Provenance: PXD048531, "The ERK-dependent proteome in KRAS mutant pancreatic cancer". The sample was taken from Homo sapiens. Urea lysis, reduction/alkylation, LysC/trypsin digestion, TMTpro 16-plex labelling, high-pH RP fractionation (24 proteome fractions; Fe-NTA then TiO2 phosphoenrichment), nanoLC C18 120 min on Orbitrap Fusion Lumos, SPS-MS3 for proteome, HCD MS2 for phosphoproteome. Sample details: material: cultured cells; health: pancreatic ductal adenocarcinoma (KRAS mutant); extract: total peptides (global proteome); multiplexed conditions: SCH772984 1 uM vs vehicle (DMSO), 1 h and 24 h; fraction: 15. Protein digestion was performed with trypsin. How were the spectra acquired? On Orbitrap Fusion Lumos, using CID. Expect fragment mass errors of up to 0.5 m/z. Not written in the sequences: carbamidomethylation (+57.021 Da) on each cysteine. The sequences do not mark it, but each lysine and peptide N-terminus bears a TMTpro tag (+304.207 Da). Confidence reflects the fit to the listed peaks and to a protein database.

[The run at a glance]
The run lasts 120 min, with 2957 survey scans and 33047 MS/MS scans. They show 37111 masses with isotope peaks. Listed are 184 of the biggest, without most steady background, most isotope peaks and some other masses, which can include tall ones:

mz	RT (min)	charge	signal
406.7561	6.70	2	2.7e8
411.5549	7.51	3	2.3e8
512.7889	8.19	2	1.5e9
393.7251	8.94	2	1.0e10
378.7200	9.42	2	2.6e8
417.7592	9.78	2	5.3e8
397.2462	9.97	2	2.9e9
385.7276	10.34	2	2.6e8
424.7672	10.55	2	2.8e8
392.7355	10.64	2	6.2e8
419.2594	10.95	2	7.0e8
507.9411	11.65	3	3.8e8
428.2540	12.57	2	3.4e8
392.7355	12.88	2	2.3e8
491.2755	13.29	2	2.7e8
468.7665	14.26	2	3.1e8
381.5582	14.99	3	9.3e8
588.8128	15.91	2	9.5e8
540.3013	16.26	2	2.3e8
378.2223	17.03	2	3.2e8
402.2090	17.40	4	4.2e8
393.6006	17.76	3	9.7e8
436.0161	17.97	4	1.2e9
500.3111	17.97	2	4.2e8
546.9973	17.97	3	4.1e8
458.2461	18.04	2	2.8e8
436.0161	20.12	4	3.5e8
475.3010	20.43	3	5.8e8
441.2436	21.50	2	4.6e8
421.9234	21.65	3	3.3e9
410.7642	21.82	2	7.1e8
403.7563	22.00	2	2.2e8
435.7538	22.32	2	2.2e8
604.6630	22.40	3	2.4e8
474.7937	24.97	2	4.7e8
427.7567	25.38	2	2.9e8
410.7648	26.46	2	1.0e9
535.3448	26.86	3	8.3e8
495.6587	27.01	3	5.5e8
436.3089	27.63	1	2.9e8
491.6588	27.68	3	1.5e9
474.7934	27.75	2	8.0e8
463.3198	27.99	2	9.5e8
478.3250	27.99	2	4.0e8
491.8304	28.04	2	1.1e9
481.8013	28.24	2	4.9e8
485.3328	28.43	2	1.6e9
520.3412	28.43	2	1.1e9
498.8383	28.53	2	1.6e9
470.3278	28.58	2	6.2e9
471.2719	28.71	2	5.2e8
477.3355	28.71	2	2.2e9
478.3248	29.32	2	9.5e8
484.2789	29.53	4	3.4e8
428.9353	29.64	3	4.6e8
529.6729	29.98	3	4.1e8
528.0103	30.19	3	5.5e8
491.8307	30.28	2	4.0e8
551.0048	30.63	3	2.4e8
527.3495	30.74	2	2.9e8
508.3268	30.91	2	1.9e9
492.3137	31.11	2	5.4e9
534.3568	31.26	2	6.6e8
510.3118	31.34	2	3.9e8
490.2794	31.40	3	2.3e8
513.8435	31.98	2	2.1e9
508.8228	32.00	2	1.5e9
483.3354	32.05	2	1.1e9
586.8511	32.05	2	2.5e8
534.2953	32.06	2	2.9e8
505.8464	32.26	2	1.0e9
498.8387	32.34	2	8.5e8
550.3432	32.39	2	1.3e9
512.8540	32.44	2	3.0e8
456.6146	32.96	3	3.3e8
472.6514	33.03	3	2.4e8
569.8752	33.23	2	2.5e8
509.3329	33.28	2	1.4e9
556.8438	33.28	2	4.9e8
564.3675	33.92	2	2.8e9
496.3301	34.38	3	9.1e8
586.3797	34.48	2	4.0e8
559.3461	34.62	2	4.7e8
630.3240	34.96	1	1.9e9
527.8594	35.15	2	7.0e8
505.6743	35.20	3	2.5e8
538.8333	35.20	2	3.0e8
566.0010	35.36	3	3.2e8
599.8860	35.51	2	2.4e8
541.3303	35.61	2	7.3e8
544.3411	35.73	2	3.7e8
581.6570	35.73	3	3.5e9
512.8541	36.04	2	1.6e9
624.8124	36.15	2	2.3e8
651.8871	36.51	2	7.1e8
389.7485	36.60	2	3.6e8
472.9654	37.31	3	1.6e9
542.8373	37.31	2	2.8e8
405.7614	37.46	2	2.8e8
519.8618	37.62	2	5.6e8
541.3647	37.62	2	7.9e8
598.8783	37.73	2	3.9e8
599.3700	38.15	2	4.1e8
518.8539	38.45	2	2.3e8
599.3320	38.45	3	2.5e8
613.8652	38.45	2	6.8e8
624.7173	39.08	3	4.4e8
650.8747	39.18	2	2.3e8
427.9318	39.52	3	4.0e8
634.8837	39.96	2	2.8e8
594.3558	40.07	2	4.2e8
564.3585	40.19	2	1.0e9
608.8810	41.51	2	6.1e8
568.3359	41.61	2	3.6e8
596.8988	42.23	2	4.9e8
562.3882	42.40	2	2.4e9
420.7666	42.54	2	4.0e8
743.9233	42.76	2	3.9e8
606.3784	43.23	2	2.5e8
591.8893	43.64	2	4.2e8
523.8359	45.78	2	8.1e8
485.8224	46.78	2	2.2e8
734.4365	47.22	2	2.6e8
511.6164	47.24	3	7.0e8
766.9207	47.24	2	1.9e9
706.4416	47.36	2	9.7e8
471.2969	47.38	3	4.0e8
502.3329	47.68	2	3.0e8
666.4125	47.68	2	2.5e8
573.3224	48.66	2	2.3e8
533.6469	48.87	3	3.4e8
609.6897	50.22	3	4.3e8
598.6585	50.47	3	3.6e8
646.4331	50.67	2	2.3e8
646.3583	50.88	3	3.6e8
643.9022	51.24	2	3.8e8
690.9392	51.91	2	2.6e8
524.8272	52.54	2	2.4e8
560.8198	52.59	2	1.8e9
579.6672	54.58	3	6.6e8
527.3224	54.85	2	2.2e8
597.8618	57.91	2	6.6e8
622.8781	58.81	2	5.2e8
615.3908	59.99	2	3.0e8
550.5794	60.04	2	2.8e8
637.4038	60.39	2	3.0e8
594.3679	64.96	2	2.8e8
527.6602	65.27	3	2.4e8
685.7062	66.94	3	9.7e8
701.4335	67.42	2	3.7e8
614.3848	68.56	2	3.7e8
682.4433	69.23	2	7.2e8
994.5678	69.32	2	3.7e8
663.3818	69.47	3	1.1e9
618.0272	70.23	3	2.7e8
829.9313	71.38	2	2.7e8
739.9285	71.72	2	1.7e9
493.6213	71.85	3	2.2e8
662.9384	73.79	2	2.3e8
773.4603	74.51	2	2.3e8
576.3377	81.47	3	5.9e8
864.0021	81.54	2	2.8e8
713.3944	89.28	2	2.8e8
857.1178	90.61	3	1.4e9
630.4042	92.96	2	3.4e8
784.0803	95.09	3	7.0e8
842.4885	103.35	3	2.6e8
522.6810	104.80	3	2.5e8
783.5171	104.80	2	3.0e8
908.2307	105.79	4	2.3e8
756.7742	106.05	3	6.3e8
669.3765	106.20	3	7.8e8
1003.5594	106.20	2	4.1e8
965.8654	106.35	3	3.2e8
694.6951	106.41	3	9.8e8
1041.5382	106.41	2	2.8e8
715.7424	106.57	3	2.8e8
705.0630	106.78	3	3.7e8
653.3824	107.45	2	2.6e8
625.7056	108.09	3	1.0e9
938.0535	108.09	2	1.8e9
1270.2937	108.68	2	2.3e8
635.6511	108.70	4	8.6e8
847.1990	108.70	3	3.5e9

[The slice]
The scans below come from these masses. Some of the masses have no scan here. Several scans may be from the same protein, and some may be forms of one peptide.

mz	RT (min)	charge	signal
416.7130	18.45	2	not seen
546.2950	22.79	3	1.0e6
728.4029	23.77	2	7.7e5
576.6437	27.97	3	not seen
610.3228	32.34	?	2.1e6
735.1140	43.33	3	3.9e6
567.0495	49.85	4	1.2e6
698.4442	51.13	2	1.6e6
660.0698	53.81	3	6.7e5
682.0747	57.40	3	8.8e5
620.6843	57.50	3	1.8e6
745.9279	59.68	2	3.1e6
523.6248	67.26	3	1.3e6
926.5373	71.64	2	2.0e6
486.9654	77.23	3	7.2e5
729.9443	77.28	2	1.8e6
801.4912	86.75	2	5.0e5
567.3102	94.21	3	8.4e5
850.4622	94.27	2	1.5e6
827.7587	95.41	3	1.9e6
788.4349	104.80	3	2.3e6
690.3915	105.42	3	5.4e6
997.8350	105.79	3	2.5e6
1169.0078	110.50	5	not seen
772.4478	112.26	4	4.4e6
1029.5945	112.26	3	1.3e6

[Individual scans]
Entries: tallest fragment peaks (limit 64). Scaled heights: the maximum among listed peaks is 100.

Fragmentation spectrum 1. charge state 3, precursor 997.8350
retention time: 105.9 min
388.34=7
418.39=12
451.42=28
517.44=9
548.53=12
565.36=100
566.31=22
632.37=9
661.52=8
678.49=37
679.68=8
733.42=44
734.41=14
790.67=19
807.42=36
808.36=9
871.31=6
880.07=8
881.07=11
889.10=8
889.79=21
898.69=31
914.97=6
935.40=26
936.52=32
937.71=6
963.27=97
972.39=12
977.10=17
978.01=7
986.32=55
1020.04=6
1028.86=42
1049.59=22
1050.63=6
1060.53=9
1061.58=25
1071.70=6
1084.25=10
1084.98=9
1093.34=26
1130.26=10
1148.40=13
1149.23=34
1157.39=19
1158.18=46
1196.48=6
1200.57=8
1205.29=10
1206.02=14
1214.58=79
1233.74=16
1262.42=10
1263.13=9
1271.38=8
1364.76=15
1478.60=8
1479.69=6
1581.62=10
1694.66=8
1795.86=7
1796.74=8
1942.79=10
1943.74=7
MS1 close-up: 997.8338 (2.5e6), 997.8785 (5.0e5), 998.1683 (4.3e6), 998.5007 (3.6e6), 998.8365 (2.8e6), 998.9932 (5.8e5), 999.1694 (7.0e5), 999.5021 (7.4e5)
Explained peaks: 418.39 [b1+] | 451.42 [y1+] | 517.44 [b2+] | 565.36 [y2+] | 566.31 [y2+ iso1] | 632.37 [b3+] | 661.52 [y3-NH3+] | 678.49 [y3+] | 679.68 [y3+ iso1] | 733.42 [b4+] | 734.41 [b4+ iso1] | 790.67 [b11++] | 807.42 [y4+] | 808.36 [y4+ iso1] | 880.07 [y12++] | 898.69 [b13++] | 936.52 [y5+] | 937.71 [y5+ iso1] | 963.27 [b14-H2O++] | 972.39 [b14++ or b6-H2O+] | 1028.86 [b15++] | 1049.59 [y6+] | 1050.63 [y6+ iso1] | 1084.25 [b16-H2O++] | 1093.34 [b16++] | 1130.26 [y16++] | 1157.39 [b17++] | 1205.29 [b18-H2O++] | 1233.74 [b8+] | 1271.38 [b19++] | 1364.76 [b9+] | 1478.60 [b10+] | 1479.69 [b10+ iso1] | 1694.66 [b12+] | 1795.86 [b13+] | 1796.74 [b13+ iso1] | 1942.79 [b14+] | 1943.74 [b14+ iso1]
Likeliest peptide: IVDTPCNEMNTDTFLEEINK - firm, 99%
Protein: Probable aminopeptidase NPEPL1 (NPEPL1, Q8NDH3)

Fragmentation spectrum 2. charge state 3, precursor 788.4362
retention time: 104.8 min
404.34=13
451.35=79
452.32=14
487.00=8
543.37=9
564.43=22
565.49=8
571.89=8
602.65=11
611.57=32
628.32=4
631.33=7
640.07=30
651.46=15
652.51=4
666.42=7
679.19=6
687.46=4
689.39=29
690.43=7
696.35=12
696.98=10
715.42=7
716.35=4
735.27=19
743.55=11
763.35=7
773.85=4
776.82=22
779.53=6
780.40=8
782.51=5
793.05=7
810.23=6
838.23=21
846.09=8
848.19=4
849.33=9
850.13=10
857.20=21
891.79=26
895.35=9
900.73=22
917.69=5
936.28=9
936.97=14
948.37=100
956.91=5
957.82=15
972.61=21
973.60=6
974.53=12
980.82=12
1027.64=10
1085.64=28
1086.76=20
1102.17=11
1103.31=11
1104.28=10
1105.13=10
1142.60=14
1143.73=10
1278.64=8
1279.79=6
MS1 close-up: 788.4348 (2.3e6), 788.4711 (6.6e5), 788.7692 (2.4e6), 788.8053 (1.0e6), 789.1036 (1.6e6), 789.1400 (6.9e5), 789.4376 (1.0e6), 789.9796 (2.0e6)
Explained peaks: 404.34 [b1+] | 451.35 [y1+] | 452.32 [y1+ iso1] | 564.43 [y2+] | 565.49 [y2+ iso1] | 571.89 [b8++] | 611.57 [y8++] | 640.07 [y9++] | 651.46 [y3+] | 652.51 [y3+ iso1] | 687.46 [y10-H2O++] | 689.39 [b4+] | 690.43 [b4+ iso1] | 696.35 [y10++] | 735.27 [b11++] | 780.40 [y4+] | 782.51 [p-H2O+++] | 838.23 [y12++] | 848.19 [b13-H2O++] | 857.20 [b13++] | 900.73 [b14++] | 948.37 [b15-H2O++] | 972.61 [b6+] | 973.60 [b6+ iso1] | 980.82 [y15++] | 1085.64 [b7+] | 1086.76 [b7+ iso1] | 1142.60 [b8+] | 1143.73 [b8+ iso1] | 1278.64 [y9+] | 1279.79 [y9+ iso1]
Likeliest peptide: VGPMPWLGPQTDESIK - firm, 99%
Protein: Ferrochelatase, mitochondrial (FECH, P22830)

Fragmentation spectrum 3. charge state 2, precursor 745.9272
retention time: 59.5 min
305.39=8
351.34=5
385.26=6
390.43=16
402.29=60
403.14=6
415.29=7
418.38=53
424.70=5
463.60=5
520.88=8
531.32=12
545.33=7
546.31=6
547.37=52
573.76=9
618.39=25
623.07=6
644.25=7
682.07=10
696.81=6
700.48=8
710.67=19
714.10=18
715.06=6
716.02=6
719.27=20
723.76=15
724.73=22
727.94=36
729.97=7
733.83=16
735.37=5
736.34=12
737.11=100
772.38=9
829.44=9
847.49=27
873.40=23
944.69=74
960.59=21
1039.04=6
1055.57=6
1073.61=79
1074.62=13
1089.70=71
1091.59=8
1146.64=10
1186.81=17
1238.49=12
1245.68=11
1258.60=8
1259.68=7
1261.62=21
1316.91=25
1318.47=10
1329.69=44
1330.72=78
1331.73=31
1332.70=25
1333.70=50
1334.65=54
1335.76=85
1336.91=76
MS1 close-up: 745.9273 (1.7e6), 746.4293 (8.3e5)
Explained peaks: 385.26 [y4-NH3+] | 390.43 [a1+] | 402.29 [y4+] | 403.14 [y4+ iso1] | 418.38 [b1+] | 531.32 [y5+] | 547.37 [b2+] | 618.39 [b3+] | 737.11 [p-H2O++] | 772.38 [y7+] | 829.44 [b5-H2O+] | 847.49 [b5+] | 873.40 [y8+] | 944.69 [y9+] | 960.59 [b6+] | 1055.57 [y10-H2O+] | 1073.61 [y10+] | 1074.62 [y10+ iso1] | 1089.70 [b7+] | 1146.64 [b8+] | 1245.68 [b9+] | 1316.91 [b10+]
Likeliest peptide: LEATQLEGVAR - firm, 99%
Protein: Msx2-interacting protein (SPEN, Q96T58)

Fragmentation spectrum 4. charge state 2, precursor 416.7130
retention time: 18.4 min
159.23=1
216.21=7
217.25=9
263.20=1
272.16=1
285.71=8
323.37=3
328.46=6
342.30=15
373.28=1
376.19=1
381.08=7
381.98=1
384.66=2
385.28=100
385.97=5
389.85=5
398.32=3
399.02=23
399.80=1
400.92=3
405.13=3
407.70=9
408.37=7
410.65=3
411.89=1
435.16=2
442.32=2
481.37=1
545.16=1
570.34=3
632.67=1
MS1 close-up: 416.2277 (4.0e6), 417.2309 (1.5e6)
Explained peaks: nothing assigned
Likeliest peptide: no peptide assigned

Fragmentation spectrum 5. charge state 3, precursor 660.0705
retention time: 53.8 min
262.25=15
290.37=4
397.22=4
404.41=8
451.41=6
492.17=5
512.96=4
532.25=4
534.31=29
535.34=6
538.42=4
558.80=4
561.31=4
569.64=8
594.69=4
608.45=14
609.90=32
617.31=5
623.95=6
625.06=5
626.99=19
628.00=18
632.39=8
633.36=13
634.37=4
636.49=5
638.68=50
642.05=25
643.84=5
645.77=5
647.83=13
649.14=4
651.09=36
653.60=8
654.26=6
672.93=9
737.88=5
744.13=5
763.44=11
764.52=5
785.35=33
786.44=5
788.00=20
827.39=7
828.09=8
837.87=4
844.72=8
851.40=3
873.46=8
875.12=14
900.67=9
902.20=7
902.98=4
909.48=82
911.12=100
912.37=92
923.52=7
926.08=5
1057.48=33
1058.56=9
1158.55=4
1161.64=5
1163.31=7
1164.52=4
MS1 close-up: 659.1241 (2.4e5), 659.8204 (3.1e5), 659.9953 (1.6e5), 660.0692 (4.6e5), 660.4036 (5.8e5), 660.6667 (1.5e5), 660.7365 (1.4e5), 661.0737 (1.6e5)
Explained peaks: 404.41 [b1+] | 451.41 [y1+] | 538.42 [y2+] | 608.45 [b8++] | 647.83 [b9-H2O++] | 672.93 [y9++] | 763.44 [y4+] | 788.00 [y11++]
Likeliest peptide: VTEQALLRPQSK - good, 90%
Protein: Pleckstrin homology domain-containing family A member 1 (PLEKHA1, Q9HB21)

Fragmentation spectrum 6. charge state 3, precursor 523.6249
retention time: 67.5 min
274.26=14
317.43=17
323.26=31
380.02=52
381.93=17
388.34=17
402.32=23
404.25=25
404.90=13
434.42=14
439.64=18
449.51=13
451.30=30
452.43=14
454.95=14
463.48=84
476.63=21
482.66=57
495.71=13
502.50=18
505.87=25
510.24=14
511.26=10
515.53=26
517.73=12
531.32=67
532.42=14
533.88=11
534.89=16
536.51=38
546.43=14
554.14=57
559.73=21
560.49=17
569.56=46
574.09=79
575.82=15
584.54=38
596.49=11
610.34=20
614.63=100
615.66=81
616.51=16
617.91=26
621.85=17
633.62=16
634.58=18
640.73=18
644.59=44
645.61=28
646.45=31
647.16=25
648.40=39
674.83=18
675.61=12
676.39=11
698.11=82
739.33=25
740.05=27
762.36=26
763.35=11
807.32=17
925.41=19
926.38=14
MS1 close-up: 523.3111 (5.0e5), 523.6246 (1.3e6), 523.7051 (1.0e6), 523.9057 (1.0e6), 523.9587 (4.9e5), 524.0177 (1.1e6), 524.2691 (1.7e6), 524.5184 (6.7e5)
Explained peaks: 274.26 [y2+] | 402.32 [y3+] | 404.25 [y6++] | 463.48 [b5++] | 531.32 [y4+] | 532.42 [y4+ iso1] | 584.54 [b7++] | 644.59 [y5+] | 648.40 [b8++] | 698.11 [b9++] | 762.36 [b4+] | 763.35 [b4+ iso1] | 807.32 [y6+] | 925.41 [b5+] | 926.38 [b5+ iso1]
Likeliest peptide: QSLEYLEQVR - firm, 99%
Protein: GTP-binding protein 4 (GTPBP4, Q9BZE4)

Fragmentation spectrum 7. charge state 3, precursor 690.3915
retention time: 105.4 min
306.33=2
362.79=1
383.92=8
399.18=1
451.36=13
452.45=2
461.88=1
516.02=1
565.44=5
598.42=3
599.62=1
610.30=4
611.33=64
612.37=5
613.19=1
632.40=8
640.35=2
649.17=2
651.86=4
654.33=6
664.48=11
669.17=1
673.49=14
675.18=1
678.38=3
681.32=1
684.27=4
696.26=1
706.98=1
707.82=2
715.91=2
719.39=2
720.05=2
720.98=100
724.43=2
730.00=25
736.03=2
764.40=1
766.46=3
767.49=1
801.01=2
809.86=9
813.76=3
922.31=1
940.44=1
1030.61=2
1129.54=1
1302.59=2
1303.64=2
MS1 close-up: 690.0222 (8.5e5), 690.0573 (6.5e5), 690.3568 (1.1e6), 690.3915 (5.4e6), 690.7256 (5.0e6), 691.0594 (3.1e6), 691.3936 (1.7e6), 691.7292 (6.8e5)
Explained peaks: 451.36 [y1+] | 452.45 [y1+ iso1] | 565.44 [b7++] | 611.33 [y2+] | 612.37 [y2+ iso1] | 632.40 [b3+] | 664.48 [b9-H2O++] | 673.49 [b9++] | 719.39 [y9++] | 720.98 [b10-H2O++] | 724.43 [y3+] | 730.00 [b10++] | 809.86 [b11++] | 1030.61 [b6+]
Likeliest peptide: TIIPWDVDTICK - firm, 99%
Protein: 2-oxoisovalerate dehydrogenase subunit beta, mitochondrial (BCKDHB, P21953)

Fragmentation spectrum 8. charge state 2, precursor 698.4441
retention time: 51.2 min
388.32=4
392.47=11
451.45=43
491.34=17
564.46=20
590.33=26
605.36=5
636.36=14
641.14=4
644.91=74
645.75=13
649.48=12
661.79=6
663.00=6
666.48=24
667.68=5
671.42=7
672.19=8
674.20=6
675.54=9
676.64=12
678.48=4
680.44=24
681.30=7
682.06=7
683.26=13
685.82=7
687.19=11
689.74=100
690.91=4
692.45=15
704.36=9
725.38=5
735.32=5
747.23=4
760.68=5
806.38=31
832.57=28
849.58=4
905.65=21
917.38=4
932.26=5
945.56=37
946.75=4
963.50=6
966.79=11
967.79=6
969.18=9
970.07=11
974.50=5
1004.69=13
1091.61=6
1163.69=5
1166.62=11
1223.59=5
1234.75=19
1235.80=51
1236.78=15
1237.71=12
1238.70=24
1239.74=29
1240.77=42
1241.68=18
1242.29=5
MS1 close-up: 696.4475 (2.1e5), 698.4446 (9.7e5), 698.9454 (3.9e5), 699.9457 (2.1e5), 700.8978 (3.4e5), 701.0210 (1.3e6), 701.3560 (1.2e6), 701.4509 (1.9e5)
Explained peaks: 451.45 [y1+] | 491.34 [b2+] | 564.46 [y2+] | 590.33 [b3+] | 675.54 [y3-NH3+] | 689.74 [p-H2O++] | 692.45 [y3+] | 704.36 [b4+] | 806.38 [y4+] | 832.57 [b5+] | 905.65 [y5+] | 945.56 [b6+] | 946.75 [b6+ iso1] | 1004.69 [y6+]
Likeliest peptide: SVVNQLK - firm, 99%
Protein: Centrosome-associated protein 350 (CEP350, Q5VT06)

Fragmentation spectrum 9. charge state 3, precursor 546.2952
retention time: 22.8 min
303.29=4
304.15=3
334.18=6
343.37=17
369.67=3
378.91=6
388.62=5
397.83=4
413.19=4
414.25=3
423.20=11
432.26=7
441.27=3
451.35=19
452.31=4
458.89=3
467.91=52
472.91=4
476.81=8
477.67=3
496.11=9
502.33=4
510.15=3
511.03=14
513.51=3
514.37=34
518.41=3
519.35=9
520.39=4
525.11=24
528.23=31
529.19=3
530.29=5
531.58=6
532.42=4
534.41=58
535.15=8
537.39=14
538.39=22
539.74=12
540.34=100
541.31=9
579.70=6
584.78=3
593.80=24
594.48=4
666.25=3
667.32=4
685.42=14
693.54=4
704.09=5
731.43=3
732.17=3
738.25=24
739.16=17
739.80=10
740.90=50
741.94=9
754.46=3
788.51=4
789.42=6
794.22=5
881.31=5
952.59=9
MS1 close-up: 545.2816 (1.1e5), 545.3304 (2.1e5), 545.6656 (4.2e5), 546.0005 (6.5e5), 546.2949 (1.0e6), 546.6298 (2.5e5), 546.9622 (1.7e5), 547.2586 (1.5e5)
Explained peaks: 343.37 [y3++] | 451.35 [y1+] | 452.31 [y1+ iso1] | 467.91 [b7-H2O++] | 472.91 [y6++] | 476.81 [b7++] | 538.39 [y2+] | 540.34 [p-H2O+++] | 685.42 [y3+] | 693.54 [b4+] | 952.59 [b7+]
Likeliest peptide: ESTATSAM[Oxidation]SK - firm, 99%
Protein: Probable ATP-dependent RNA helicase DDX43 (DDX43, Q9NXZ2)

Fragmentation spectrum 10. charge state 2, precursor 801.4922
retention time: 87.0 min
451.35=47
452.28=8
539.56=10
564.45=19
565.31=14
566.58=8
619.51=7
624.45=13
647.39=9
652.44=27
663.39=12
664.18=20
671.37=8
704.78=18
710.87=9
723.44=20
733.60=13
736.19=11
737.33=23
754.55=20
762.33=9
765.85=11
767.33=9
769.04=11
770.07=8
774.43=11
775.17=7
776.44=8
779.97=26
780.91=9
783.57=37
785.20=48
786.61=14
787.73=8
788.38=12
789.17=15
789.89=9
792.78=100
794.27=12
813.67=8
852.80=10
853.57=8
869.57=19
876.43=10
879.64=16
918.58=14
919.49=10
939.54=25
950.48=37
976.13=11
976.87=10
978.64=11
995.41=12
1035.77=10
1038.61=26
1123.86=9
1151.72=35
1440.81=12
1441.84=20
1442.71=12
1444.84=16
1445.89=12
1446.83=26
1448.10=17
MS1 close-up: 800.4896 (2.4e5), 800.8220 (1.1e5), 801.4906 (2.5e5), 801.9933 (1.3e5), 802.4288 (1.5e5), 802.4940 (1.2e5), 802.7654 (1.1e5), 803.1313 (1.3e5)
Explained peaks: 451.35 [y1+] | 452.28 [y1+ iso1] | 564.45 [y2+] | 624.45 [a3+] | 652.44 [b3+] | 663.39 [y3+] | 723.44 [b4+] | 792.78 [p-H2O++] | 879.64 [y5+] | 939.54 [b6+] | 950.48 [y6+] | 1038.61 [b7+] | 1151.72 [b8+]
Likeliest peptide: SFIASEVLK - firm, 99%
Protein: Centrosome-associated protein 350 (CEP350, Q5VT06)

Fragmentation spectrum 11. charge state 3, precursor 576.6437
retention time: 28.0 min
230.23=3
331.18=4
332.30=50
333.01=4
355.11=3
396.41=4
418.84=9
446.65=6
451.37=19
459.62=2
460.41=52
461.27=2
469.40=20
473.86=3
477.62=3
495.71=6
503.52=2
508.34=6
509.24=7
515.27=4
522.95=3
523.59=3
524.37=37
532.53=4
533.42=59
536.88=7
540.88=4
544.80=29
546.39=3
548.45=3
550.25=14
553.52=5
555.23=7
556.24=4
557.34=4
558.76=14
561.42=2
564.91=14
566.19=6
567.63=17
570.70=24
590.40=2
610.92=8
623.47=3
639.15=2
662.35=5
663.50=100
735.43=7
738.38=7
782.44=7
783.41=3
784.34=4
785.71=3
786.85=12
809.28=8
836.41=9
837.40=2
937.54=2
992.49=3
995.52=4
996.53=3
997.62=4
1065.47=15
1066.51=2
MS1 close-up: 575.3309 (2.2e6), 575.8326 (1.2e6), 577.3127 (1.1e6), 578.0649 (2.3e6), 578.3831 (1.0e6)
Explained peaks: 332.30 [y3++] | 418.84 [b5++] | 451.37 [y1+] | 460.41 [b6-H2O++] | 469.40 [b6++] | 509.24 [b2+] | 524.37 [b7-H2O++] | 533.42 [b7++] | 548.45 [y2-H2O+] | 570.70 [p-H2O+++] | 663.50 [y3+] | 735.43 [b4+] | 836.41 [b5+] | 837.40 [b5+ iso1] | 937.54 [b6+] | 1065.47 [b7+] | 1066.51 [b7+ iso1]
Likeliest peptide: GM[Oxidation]PETTQPDK - firm, 99%
Protein: BAG family molecular chaperone regulator 3 (BAG3, O95817)

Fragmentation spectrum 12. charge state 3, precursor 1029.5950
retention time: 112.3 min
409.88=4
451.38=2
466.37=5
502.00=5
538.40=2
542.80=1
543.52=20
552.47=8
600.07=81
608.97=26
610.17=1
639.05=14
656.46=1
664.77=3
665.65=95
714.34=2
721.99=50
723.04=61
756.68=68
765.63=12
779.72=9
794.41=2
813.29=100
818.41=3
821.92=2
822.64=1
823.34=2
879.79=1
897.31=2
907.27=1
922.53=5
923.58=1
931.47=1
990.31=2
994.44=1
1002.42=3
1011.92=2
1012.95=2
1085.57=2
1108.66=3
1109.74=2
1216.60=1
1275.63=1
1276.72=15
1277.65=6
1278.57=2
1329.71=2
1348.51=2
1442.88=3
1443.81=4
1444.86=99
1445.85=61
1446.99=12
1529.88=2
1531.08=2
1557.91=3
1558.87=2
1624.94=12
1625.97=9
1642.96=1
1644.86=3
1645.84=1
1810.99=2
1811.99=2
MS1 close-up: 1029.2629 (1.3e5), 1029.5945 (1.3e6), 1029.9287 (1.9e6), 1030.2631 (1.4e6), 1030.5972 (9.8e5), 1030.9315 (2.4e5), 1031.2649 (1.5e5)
Explained peaks: 409.88 [b5++] | 466.37 [b6++] | 502.00 [b7++] | 538.40 [y2+] | 543.52 [b3-H2O+ or b8-H2O++] | 552.47 [b8++] | 608.97 [b9++] | 639.05 [y9++] | 665.65 [b10++] | 721.99 [b11++] | 723.04 [y11++] | 756.68 [b12-H2O++] | 765.63 [b12++] | 779.72 [y12++] | 813.29 [b13-H2O++] | 818.41 [b5+] | 823.34 [y13++] | 897.31 [b15-H2O++] | 922.53 [y5+] | 923.58 [y5+ iso1] | 1002.42 [b7+] | 1108.66 [y7+] | 1109.74 [y7+ iso1] | 1276.72 [y9+] | 1277.65 [y9+ iso1] | 1442.88 [b11+] | 1444.86 [y11+] | 1445.85 [y11+ iso1] | 1529.88 [b12+] | 1531.08 [b12+ iso1] | 1557.91 [y12+] | 1558.87 [y12+ iso1] | 1624.94 [b13-H2O+] | 1625.97 [b13-H2O+ iso1] | 1642.96 [b13+] | 1644.86 [y13+] | 1645.84 [y13+ iso1]
Likeliest peptide: NAAQELATLLLSLPAPASVQQQSK - firm, 99%
Protein: E3 ubiquitin-protein ligase UBR4 (UBR4, Q5T4S7)

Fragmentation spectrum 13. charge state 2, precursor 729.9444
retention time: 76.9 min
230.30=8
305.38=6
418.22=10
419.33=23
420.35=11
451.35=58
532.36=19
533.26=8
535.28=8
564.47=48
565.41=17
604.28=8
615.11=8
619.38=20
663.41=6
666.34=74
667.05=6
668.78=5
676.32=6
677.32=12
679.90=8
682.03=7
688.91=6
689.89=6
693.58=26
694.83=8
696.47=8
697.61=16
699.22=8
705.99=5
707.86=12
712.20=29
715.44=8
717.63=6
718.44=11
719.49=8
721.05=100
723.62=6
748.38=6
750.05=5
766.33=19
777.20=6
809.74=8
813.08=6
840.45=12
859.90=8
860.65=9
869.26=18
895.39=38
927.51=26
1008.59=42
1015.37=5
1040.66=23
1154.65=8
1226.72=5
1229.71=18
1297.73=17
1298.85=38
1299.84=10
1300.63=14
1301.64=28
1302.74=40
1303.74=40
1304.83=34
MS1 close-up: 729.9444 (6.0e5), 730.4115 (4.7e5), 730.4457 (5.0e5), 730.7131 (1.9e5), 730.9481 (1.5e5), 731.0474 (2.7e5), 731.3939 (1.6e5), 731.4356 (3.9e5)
Explained peaks: 419.33 [b1+] | 451.35 [y1+] | 532.36 [b2+] | 533.26 [b2+ iso1] | 564.47 [y2+] | 565.41 [y2+ iso1] | 619.38 [b3+] | 693.58 [y3+] | 721.05 [p-H2O++] | 748.38 [b4-H2O+] | 766.33 [b4+] | 840.45 [y4+] | 895.39 [b5+] | 927.51 [y5+] | 1008.59 [b6+] | 1040.66 [y6+]
Likeliest peptide: NLSFEIK - firm, 99%
Protein: Tyrosine-protein phosphatase non-receptor type 12 (PTPN12, Q05209)

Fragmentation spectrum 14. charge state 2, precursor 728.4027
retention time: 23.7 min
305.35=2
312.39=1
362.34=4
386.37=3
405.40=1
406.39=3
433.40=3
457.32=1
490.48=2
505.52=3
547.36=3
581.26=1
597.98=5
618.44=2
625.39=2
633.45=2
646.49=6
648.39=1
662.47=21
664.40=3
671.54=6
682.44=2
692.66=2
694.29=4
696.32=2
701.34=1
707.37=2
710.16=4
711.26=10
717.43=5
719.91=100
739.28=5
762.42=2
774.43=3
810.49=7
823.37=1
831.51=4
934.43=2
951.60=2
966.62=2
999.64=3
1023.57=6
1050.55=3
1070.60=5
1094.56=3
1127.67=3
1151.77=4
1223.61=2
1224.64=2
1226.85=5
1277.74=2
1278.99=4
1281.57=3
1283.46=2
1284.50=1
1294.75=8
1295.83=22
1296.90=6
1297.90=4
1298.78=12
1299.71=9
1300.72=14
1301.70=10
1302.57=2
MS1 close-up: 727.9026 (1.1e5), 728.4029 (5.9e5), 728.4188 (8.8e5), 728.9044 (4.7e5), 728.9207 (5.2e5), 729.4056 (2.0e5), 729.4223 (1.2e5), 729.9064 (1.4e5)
Explained peaks: 362.34 [b1+] | 386.37 [y4+] | 433.40 [b2+] | 457.32 [y5+] | 547.36 [b4+] | 646.49 [b5+] | 664.40 [y8-H2O+] | 717.43 [b6+] | 774.43 [b7+] | 810.49 [y10+] | 831.51 [b8+] | 999.64 [b10+] | 1023.57 [y13+] | 1070.60 [b11+] | 1094.56 [y14+] | 1127.67 [b12+]
Likeliest peptide: GAGGVAGGPAAGPGR - firm, 99%
Protein: Mitoferrin-2 (SLC25A28, Q96A46)

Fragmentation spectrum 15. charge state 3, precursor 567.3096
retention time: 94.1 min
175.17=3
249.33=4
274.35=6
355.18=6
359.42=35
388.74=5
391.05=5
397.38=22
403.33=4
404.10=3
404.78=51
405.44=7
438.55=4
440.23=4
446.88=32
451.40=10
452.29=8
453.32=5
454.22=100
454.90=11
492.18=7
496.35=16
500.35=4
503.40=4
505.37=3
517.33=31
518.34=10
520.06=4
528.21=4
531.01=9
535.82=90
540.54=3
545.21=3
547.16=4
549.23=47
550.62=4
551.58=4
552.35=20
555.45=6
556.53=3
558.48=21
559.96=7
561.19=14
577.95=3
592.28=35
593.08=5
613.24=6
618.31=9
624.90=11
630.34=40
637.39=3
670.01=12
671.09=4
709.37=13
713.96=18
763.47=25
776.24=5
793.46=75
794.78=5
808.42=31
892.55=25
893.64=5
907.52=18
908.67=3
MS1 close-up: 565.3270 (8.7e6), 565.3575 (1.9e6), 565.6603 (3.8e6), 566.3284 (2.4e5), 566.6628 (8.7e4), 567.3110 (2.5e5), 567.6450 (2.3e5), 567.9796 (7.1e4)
Explained peaks: 175.17 [y1+] | 397.38 [y6++] | 403.33 [y3+] | 404.78 [b4++] | 446.88 [y7++] | 454.22 [b5++] | 496.35 [y8++] | 517.33 [y4+] | 518.34 [y4+ iso1] | 535.82 [b6++] | 549.23 [b2+] | 592.28 [b7++] | 624.90 [y10++] | 630.34 [y5+] | 709.37 [b3+] | 713.96 [b9++] | 763.47 [b10++] | 793.46 [y6+] | 808.42 [b4+] | 892.55 [y7+] | 893.64 [y7+ iso1] | 907.52 [b5+] | 908.67 [b5+ iso1]
Likeliest peptide: FPCVVYINEVR - firm, 99%
Protein: Protein virilizer homolog (VIRMA, Q69YN4)

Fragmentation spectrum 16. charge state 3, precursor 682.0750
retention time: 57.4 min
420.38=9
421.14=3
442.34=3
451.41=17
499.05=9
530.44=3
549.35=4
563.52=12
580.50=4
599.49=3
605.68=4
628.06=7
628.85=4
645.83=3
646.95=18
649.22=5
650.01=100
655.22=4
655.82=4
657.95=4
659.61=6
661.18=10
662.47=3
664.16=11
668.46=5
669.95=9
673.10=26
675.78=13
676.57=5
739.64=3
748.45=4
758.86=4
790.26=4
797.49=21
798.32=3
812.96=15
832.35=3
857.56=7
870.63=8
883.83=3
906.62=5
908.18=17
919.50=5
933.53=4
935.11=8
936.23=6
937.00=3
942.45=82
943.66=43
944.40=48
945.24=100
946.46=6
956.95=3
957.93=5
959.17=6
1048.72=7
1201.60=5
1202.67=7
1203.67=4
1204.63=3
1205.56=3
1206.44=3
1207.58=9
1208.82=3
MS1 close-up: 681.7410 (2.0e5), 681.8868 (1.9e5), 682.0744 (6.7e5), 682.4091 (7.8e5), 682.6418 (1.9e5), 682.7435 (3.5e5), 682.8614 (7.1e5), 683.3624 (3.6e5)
Explained peaks: 420.38 [b1+] | 451.41 [y1+] | 499.05 [y3++] | 549.35 [b2+] | 563.52 [y4++] | 628.06 [y5++] | 675.78 [y6-H2O++] | 797.49 [b8++] | 812.96 [y8++] | 883.83 [y2+] | 919.50 [b5+] | 1048.72 [b6+]
Likeliest peptide: DEQIEELKK - good, 90%
Protein: Probable ATP-dependent RNA helicase DDX43 (DDX43, Q9NXZ2)

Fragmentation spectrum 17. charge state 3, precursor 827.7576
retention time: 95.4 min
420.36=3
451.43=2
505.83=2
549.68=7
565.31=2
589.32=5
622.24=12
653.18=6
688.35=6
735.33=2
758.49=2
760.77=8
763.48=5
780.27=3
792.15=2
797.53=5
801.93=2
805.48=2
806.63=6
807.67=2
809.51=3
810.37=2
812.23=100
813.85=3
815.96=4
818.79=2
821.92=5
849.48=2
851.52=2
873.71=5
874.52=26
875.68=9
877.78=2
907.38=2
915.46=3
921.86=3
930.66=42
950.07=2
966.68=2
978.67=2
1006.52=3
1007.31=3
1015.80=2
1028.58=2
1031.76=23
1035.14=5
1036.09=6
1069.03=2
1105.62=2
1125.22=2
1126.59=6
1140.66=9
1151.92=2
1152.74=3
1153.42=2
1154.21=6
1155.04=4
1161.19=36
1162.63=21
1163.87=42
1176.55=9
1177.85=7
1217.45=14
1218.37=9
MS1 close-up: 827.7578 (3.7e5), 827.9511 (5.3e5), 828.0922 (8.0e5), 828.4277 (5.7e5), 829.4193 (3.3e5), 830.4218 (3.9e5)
Explained peaks: 420.36 [b1+] | 622.24 [b3+] | 735.33 [b4+] | 780.27 [y6+] | 851.52 [b12++] | 907.38 [b6+] | 915.46 [b13++] | 930.66 [y15++] | 1031.76 [y17++] | 1069.03 [b15++] | 1154.21 [b17++] | 1176.55 [y9+]
Likeliest peptide: DSDLATQNRPLWQCFLGR - good, 95%
Protein: Sister chromatid cohesion protein PDS5 homolog A (PDS5A, Q29RF7)

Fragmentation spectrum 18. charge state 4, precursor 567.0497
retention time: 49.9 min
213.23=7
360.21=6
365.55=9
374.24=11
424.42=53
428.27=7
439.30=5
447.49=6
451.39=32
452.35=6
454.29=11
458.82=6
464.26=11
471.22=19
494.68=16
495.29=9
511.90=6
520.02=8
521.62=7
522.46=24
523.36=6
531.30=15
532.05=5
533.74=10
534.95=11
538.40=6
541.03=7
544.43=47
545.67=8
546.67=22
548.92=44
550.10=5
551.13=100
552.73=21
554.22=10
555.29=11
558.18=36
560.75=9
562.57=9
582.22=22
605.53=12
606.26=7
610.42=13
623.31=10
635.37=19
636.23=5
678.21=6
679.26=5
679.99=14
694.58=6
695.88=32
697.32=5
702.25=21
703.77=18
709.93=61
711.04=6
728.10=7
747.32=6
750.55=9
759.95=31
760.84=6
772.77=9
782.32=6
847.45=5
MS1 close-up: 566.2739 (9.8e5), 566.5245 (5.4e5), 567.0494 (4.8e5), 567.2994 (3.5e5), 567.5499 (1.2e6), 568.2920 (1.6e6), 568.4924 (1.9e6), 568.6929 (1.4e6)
Explained peaks: 374.24 [b4++] | 424.42 [a1+ or y5++] | 451.39 [y1+] | 454.29 [b5++] | 495.29 [a2+] | 522.46 [y2+] | 544.43 [b11+++] | 610.42 [b3+] | 623.31 [y8++] | 635.37 [y3+] | 636.23 [y3+ iso1] | 679.99 [y9++] | 709.93 [b9++] | 747.32 [b4+] | 750.55 [y4+] | 759.95 [y10++] | 847.45 [y5+]
Likeliest peptide: FASHCLM[Oxidation]NHPDLAK - firm, 99%
Protein: Sister chromatid cohesion protein PDS5 homolog A (PDS5A, Q29RF7) (or a close relative)

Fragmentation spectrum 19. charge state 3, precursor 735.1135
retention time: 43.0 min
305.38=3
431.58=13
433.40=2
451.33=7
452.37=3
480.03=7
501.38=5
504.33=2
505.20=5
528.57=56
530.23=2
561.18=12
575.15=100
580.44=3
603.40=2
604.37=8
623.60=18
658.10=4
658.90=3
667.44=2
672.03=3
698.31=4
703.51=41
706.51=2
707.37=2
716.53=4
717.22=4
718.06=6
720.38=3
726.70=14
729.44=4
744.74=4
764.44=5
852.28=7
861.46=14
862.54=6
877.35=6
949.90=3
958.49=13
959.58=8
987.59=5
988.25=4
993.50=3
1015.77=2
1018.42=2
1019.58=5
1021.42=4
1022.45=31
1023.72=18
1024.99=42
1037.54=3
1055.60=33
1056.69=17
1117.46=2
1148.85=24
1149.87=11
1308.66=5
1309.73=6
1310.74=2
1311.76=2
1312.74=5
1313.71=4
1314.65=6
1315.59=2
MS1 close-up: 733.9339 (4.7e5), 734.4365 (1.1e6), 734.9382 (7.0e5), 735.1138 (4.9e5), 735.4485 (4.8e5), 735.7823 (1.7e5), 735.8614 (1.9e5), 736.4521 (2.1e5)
Explained peaks: 431.58 [y5++] | 451.33 [y1+] | 501.38 [b2+] | 528.57 [y7++] | 575.15 [b5++] | 580.44 [y2+] | 623.60 [b6++] | 667.44 [y3+] | 672.03 [b7++] | 716.53 [b4+] | 720.38 [b8++] | 764.44 [y4+] | 861.46 [y5+] | 862.54 [y5+ iso1] | 958.49 [y6+] | 959.58 [y6+ iso1] | 1055.60 [y7+] | 1056.69 [y7+ iso1] | 1148.85 [b5+] | 1149.87 [b5+ iso1]
Likeliest peptide: PVSQKPPPPSEK - firm, 99%
Protein: BAG family molecular chaperone regulator 3 (BAG3, O95817)

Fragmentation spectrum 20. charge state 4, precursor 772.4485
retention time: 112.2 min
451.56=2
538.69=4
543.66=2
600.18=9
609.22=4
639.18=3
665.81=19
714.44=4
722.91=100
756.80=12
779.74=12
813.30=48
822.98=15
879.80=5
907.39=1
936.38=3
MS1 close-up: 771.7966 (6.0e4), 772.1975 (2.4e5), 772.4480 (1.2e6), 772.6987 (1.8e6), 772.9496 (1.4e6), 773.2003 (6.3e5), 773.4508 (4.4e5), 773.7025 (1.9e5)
The same neutral mass as scan 12, at another charge and at about the same time. Shared peaks include scan 12's y9++, y11++, y12++ and y13++.
Explained peaks: 639.18 [y9++] | 722.91 [y11++] | 779.74 [y12++] | 813.30 [b13-H2O++] | 822.98 [y13++] | 879.80 [y14++] | 936.38 [y15++]
Likeliest peptide: NAAQELATLLLSLPAPASVQQQSK - good, 90%
Protein: E3 ubiquitin-protein ligase UBR4 (UBR4, Q5T4S7)

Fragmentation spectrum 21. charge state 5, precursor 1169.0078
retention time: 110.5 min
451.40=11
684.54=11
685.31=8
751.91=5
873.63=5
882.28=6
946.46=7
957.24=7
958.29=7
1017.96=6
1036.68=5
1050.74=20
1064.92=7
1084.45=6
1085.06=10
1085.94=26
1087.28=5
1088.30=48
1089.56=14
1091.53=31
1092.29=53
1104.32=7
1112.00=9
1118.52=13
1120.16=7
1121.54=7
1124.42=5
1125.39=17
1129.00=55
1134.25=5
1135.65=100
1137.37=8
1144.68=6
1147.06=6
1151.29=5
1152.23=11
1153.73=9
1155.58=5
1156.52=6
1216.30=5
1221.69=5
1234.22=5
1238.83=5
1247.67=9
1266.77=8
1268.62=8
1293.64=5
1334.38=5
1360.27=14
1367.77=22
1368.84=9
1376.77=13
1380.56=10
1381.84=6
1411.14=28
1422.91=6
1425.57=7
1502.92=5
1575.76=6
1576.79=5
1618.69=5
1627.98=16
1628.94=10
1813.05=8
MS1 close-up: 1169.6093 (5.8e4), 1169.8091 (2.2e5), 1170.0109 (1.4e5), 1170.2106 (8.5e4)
Explained peaks: nothing assigned
Likeliest peptide: no peptide assigned

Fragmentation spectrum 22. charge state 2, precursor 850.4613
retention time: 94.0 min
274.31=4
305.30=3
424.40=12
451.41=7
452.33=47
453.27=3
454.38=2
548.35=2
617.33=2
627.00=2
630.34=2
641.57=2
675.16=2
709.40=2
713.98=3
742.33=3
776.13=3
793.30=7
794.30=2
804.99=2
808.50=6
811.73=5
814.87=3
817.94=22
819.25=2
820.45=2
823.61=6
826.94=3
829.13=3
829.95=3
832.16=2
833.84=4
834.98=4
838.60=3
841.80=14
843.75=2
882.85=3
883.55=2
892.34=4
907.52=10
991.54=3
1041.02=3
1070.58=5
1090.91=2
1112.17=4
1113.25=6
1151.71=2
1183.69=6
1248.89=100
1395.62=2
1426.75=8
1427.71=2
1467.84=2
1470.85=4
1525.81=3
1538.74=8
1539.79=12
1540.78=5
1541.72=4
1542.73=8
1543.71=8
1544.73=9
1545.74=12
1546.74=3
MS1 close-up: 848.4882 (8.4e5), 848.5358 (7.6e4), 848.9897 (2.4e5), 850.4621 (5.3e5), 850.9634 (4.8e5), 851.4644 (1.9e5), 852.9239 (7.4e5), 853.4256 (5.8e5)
Same neutral mass as scan 15, at another charge and at about the same time. Shared peaks include that scan's b3+, b4+, b5+ and y5+.
Explained peaks: 274.31 [y2+] | 424.40 [a1+] | 452.33 [b1+] | 453.27 [b1+ iso1] | 630.34 [y5+] | 709.40 [b3+] | 808.50 [b4+] | 841.80 [p-H2O++] | 907.52 [b5+] | 991.54 [y8+] | 1070.58 [b6+] | 1151.71 [y9+] | 1183.69 [b7+] | 1248.89 [y10+] | 1426.75 [b9+] | 1427.71 [b9+ iso1] | 1525.81 [b10+]
Likeliest peptide: FPCVVYINEVR - firm, 99%
Protein: Protein virilizer homolog (VIRMA, Q69YN4)

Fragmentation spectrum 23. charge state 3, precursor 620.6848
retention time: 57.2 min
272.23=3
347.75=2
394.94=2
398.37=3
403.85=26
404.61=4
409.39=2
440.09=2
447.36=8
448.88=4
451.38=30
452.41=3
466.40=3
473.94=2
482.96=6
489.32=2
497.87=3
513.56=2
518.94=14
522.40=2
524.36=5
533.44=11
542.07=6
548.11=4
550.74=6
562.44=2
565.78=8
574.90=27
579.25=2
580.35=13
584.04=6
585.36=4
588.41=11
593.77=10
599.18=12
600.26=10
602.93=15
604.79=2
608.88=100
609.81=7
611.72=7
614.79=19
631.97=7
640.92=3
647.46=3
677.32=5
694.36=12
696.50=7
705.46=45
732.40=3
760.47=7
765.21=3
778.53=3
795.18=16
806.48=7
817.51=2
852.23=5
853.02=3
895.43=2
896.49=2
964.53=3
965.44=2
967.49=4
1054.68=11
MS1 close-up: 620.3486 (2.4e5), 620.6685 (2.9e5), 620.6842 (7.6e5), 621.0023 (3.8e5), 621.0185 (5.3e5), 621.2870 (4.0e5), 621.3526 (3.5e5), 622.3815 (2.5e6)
Explained peaks: 451.38 [y1+] | 452.41 [y1+ iso1] | 489.32 [b2+] | 522.40 [y6++] | 533.44 [b8++] | 550.74 [y7++] | 574.90 [b9-H2O++] | 580.35 [y2+] | 614.79 [p-H2O+++] | 640.92 [b10++] | 647.46 [b4+] | 694.36 [y3+] | 705.46 [b11++] | 760.47 [b5+] | 817.51 [b6+] | 964.53 [b7+] | 965.44 [b7+ iso1]
Likeliest peptide: ALGTLGM[Oxidation]TTNEK - firm, 99%
Protein: E3 ubiquitin-protein ligase UBR4 (UBR4, Q5T4S7)

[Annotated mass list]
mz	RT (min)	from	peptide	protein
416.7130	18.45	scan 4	unlabelled	-
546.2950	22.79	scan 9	ESTATSAM[Oxidation]SK	DDX43
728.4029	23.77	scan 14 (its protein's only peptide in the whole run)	GAGGVAGGPAAGPGR	SLC25A28 (rests on one peptide)
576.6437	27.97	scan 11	GM[Oxidation]PETTQPDK	BAG3
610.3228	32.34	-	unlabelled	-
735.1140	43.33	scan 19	PVSQKPPPPSEK	BAG3
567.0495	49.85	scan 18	FASHCLM[Oxidation]NHPDLAK	PDS5A (or a close relative)
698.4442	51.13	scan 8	SVVNQLK	CEP350
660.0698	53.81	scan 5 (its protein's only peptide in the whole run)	VTEQALLRPQSK	PLEKHA1 (rests on one peptide)
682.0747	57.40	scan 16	DEQIEELKK	DDX43
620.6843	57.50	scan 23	ALGTLGM[Oxidation]TTNEK	UBR4
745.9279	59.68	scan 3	LEATQLEGVAR	SPEN
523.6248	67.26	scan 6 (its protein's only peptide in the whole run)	QSLEYLEQVR	GTPBP4 (rests on one peptide)
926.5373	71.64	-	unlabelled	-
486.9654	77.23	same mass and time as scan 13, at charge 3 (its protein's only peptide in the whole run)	NLSFEIK	PTPN12 (rests on one peptide)
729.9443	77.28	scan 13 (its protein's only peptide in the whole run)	NLSFEIK	PTPN12 (rests on one peptide)
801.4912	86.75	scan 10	SFIASEVLK	CEP350
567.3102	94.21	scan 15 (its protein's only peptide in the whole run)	FPCVVYINEVR	VIRMA (rests on one peptide)
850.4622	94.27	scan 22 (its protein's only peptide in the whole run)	FPCVVYINEVR	VIRMA (rests on one peptide)
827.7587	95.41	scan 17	DSDLATQNRPLWQCFLGR	PDS5A
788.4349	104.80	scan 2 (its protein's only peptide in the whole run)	VGPMPWLGPQTDESIK	FECH (rests on one peptide)
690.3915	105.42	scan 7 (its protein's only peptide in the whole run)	TIIPWDVDTICK	BCKDHB (rests on one peptide)
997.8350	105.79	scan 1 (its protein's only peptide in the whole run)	IVDTPCNEMNTDTFLEEINK	NPEPL1 (rests on one peptide)
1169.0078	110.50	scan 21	unlabelled	-
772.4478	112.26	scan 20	NAAQELATLLLSLPAPASVQQQSK	UBR4
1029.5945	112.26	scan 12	NAAQELATLLLSLPAPASVQQQSK	UBR4

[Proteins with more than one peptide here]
- Scans 8 and 10: 2 peptides of Centrosome-associated protein 350 (CEP350, Q5VT06). These scans cover residues 2066-2072 and 3023-3031 of its 3117 residues.
- Scans 9 and 16: 2 peptides of Probable ATP-dependent RNA helicase DDX43 (DDX43, Q9NXZ2). These scans cover residues 201-210 and 356-364 of its 648 residues.
- Scans 11 and 19: 2 peptides of BAG family molecular chaperone regulator 3 (BAG3, O95817). These scans cover residues 140-149 and 350-361 of its 575 residues.
- Scans 12, 20 and 23: 2 peptides of E3 ubiquitin-protein ligase UBR4 (UBR4, Q5T4S7). These scans cover residues 2503-2526 and 4803-4814 of its 5183 residues.
- Scans 17 and 18: 2 peptides of Sister chromatid cohesion protein PDS5 homolog A (PDS5A, Q29RF7). These scans cover residues 314-331 and 346-359 of its 1337 residues. 1 of the peptides could also come from a close relative.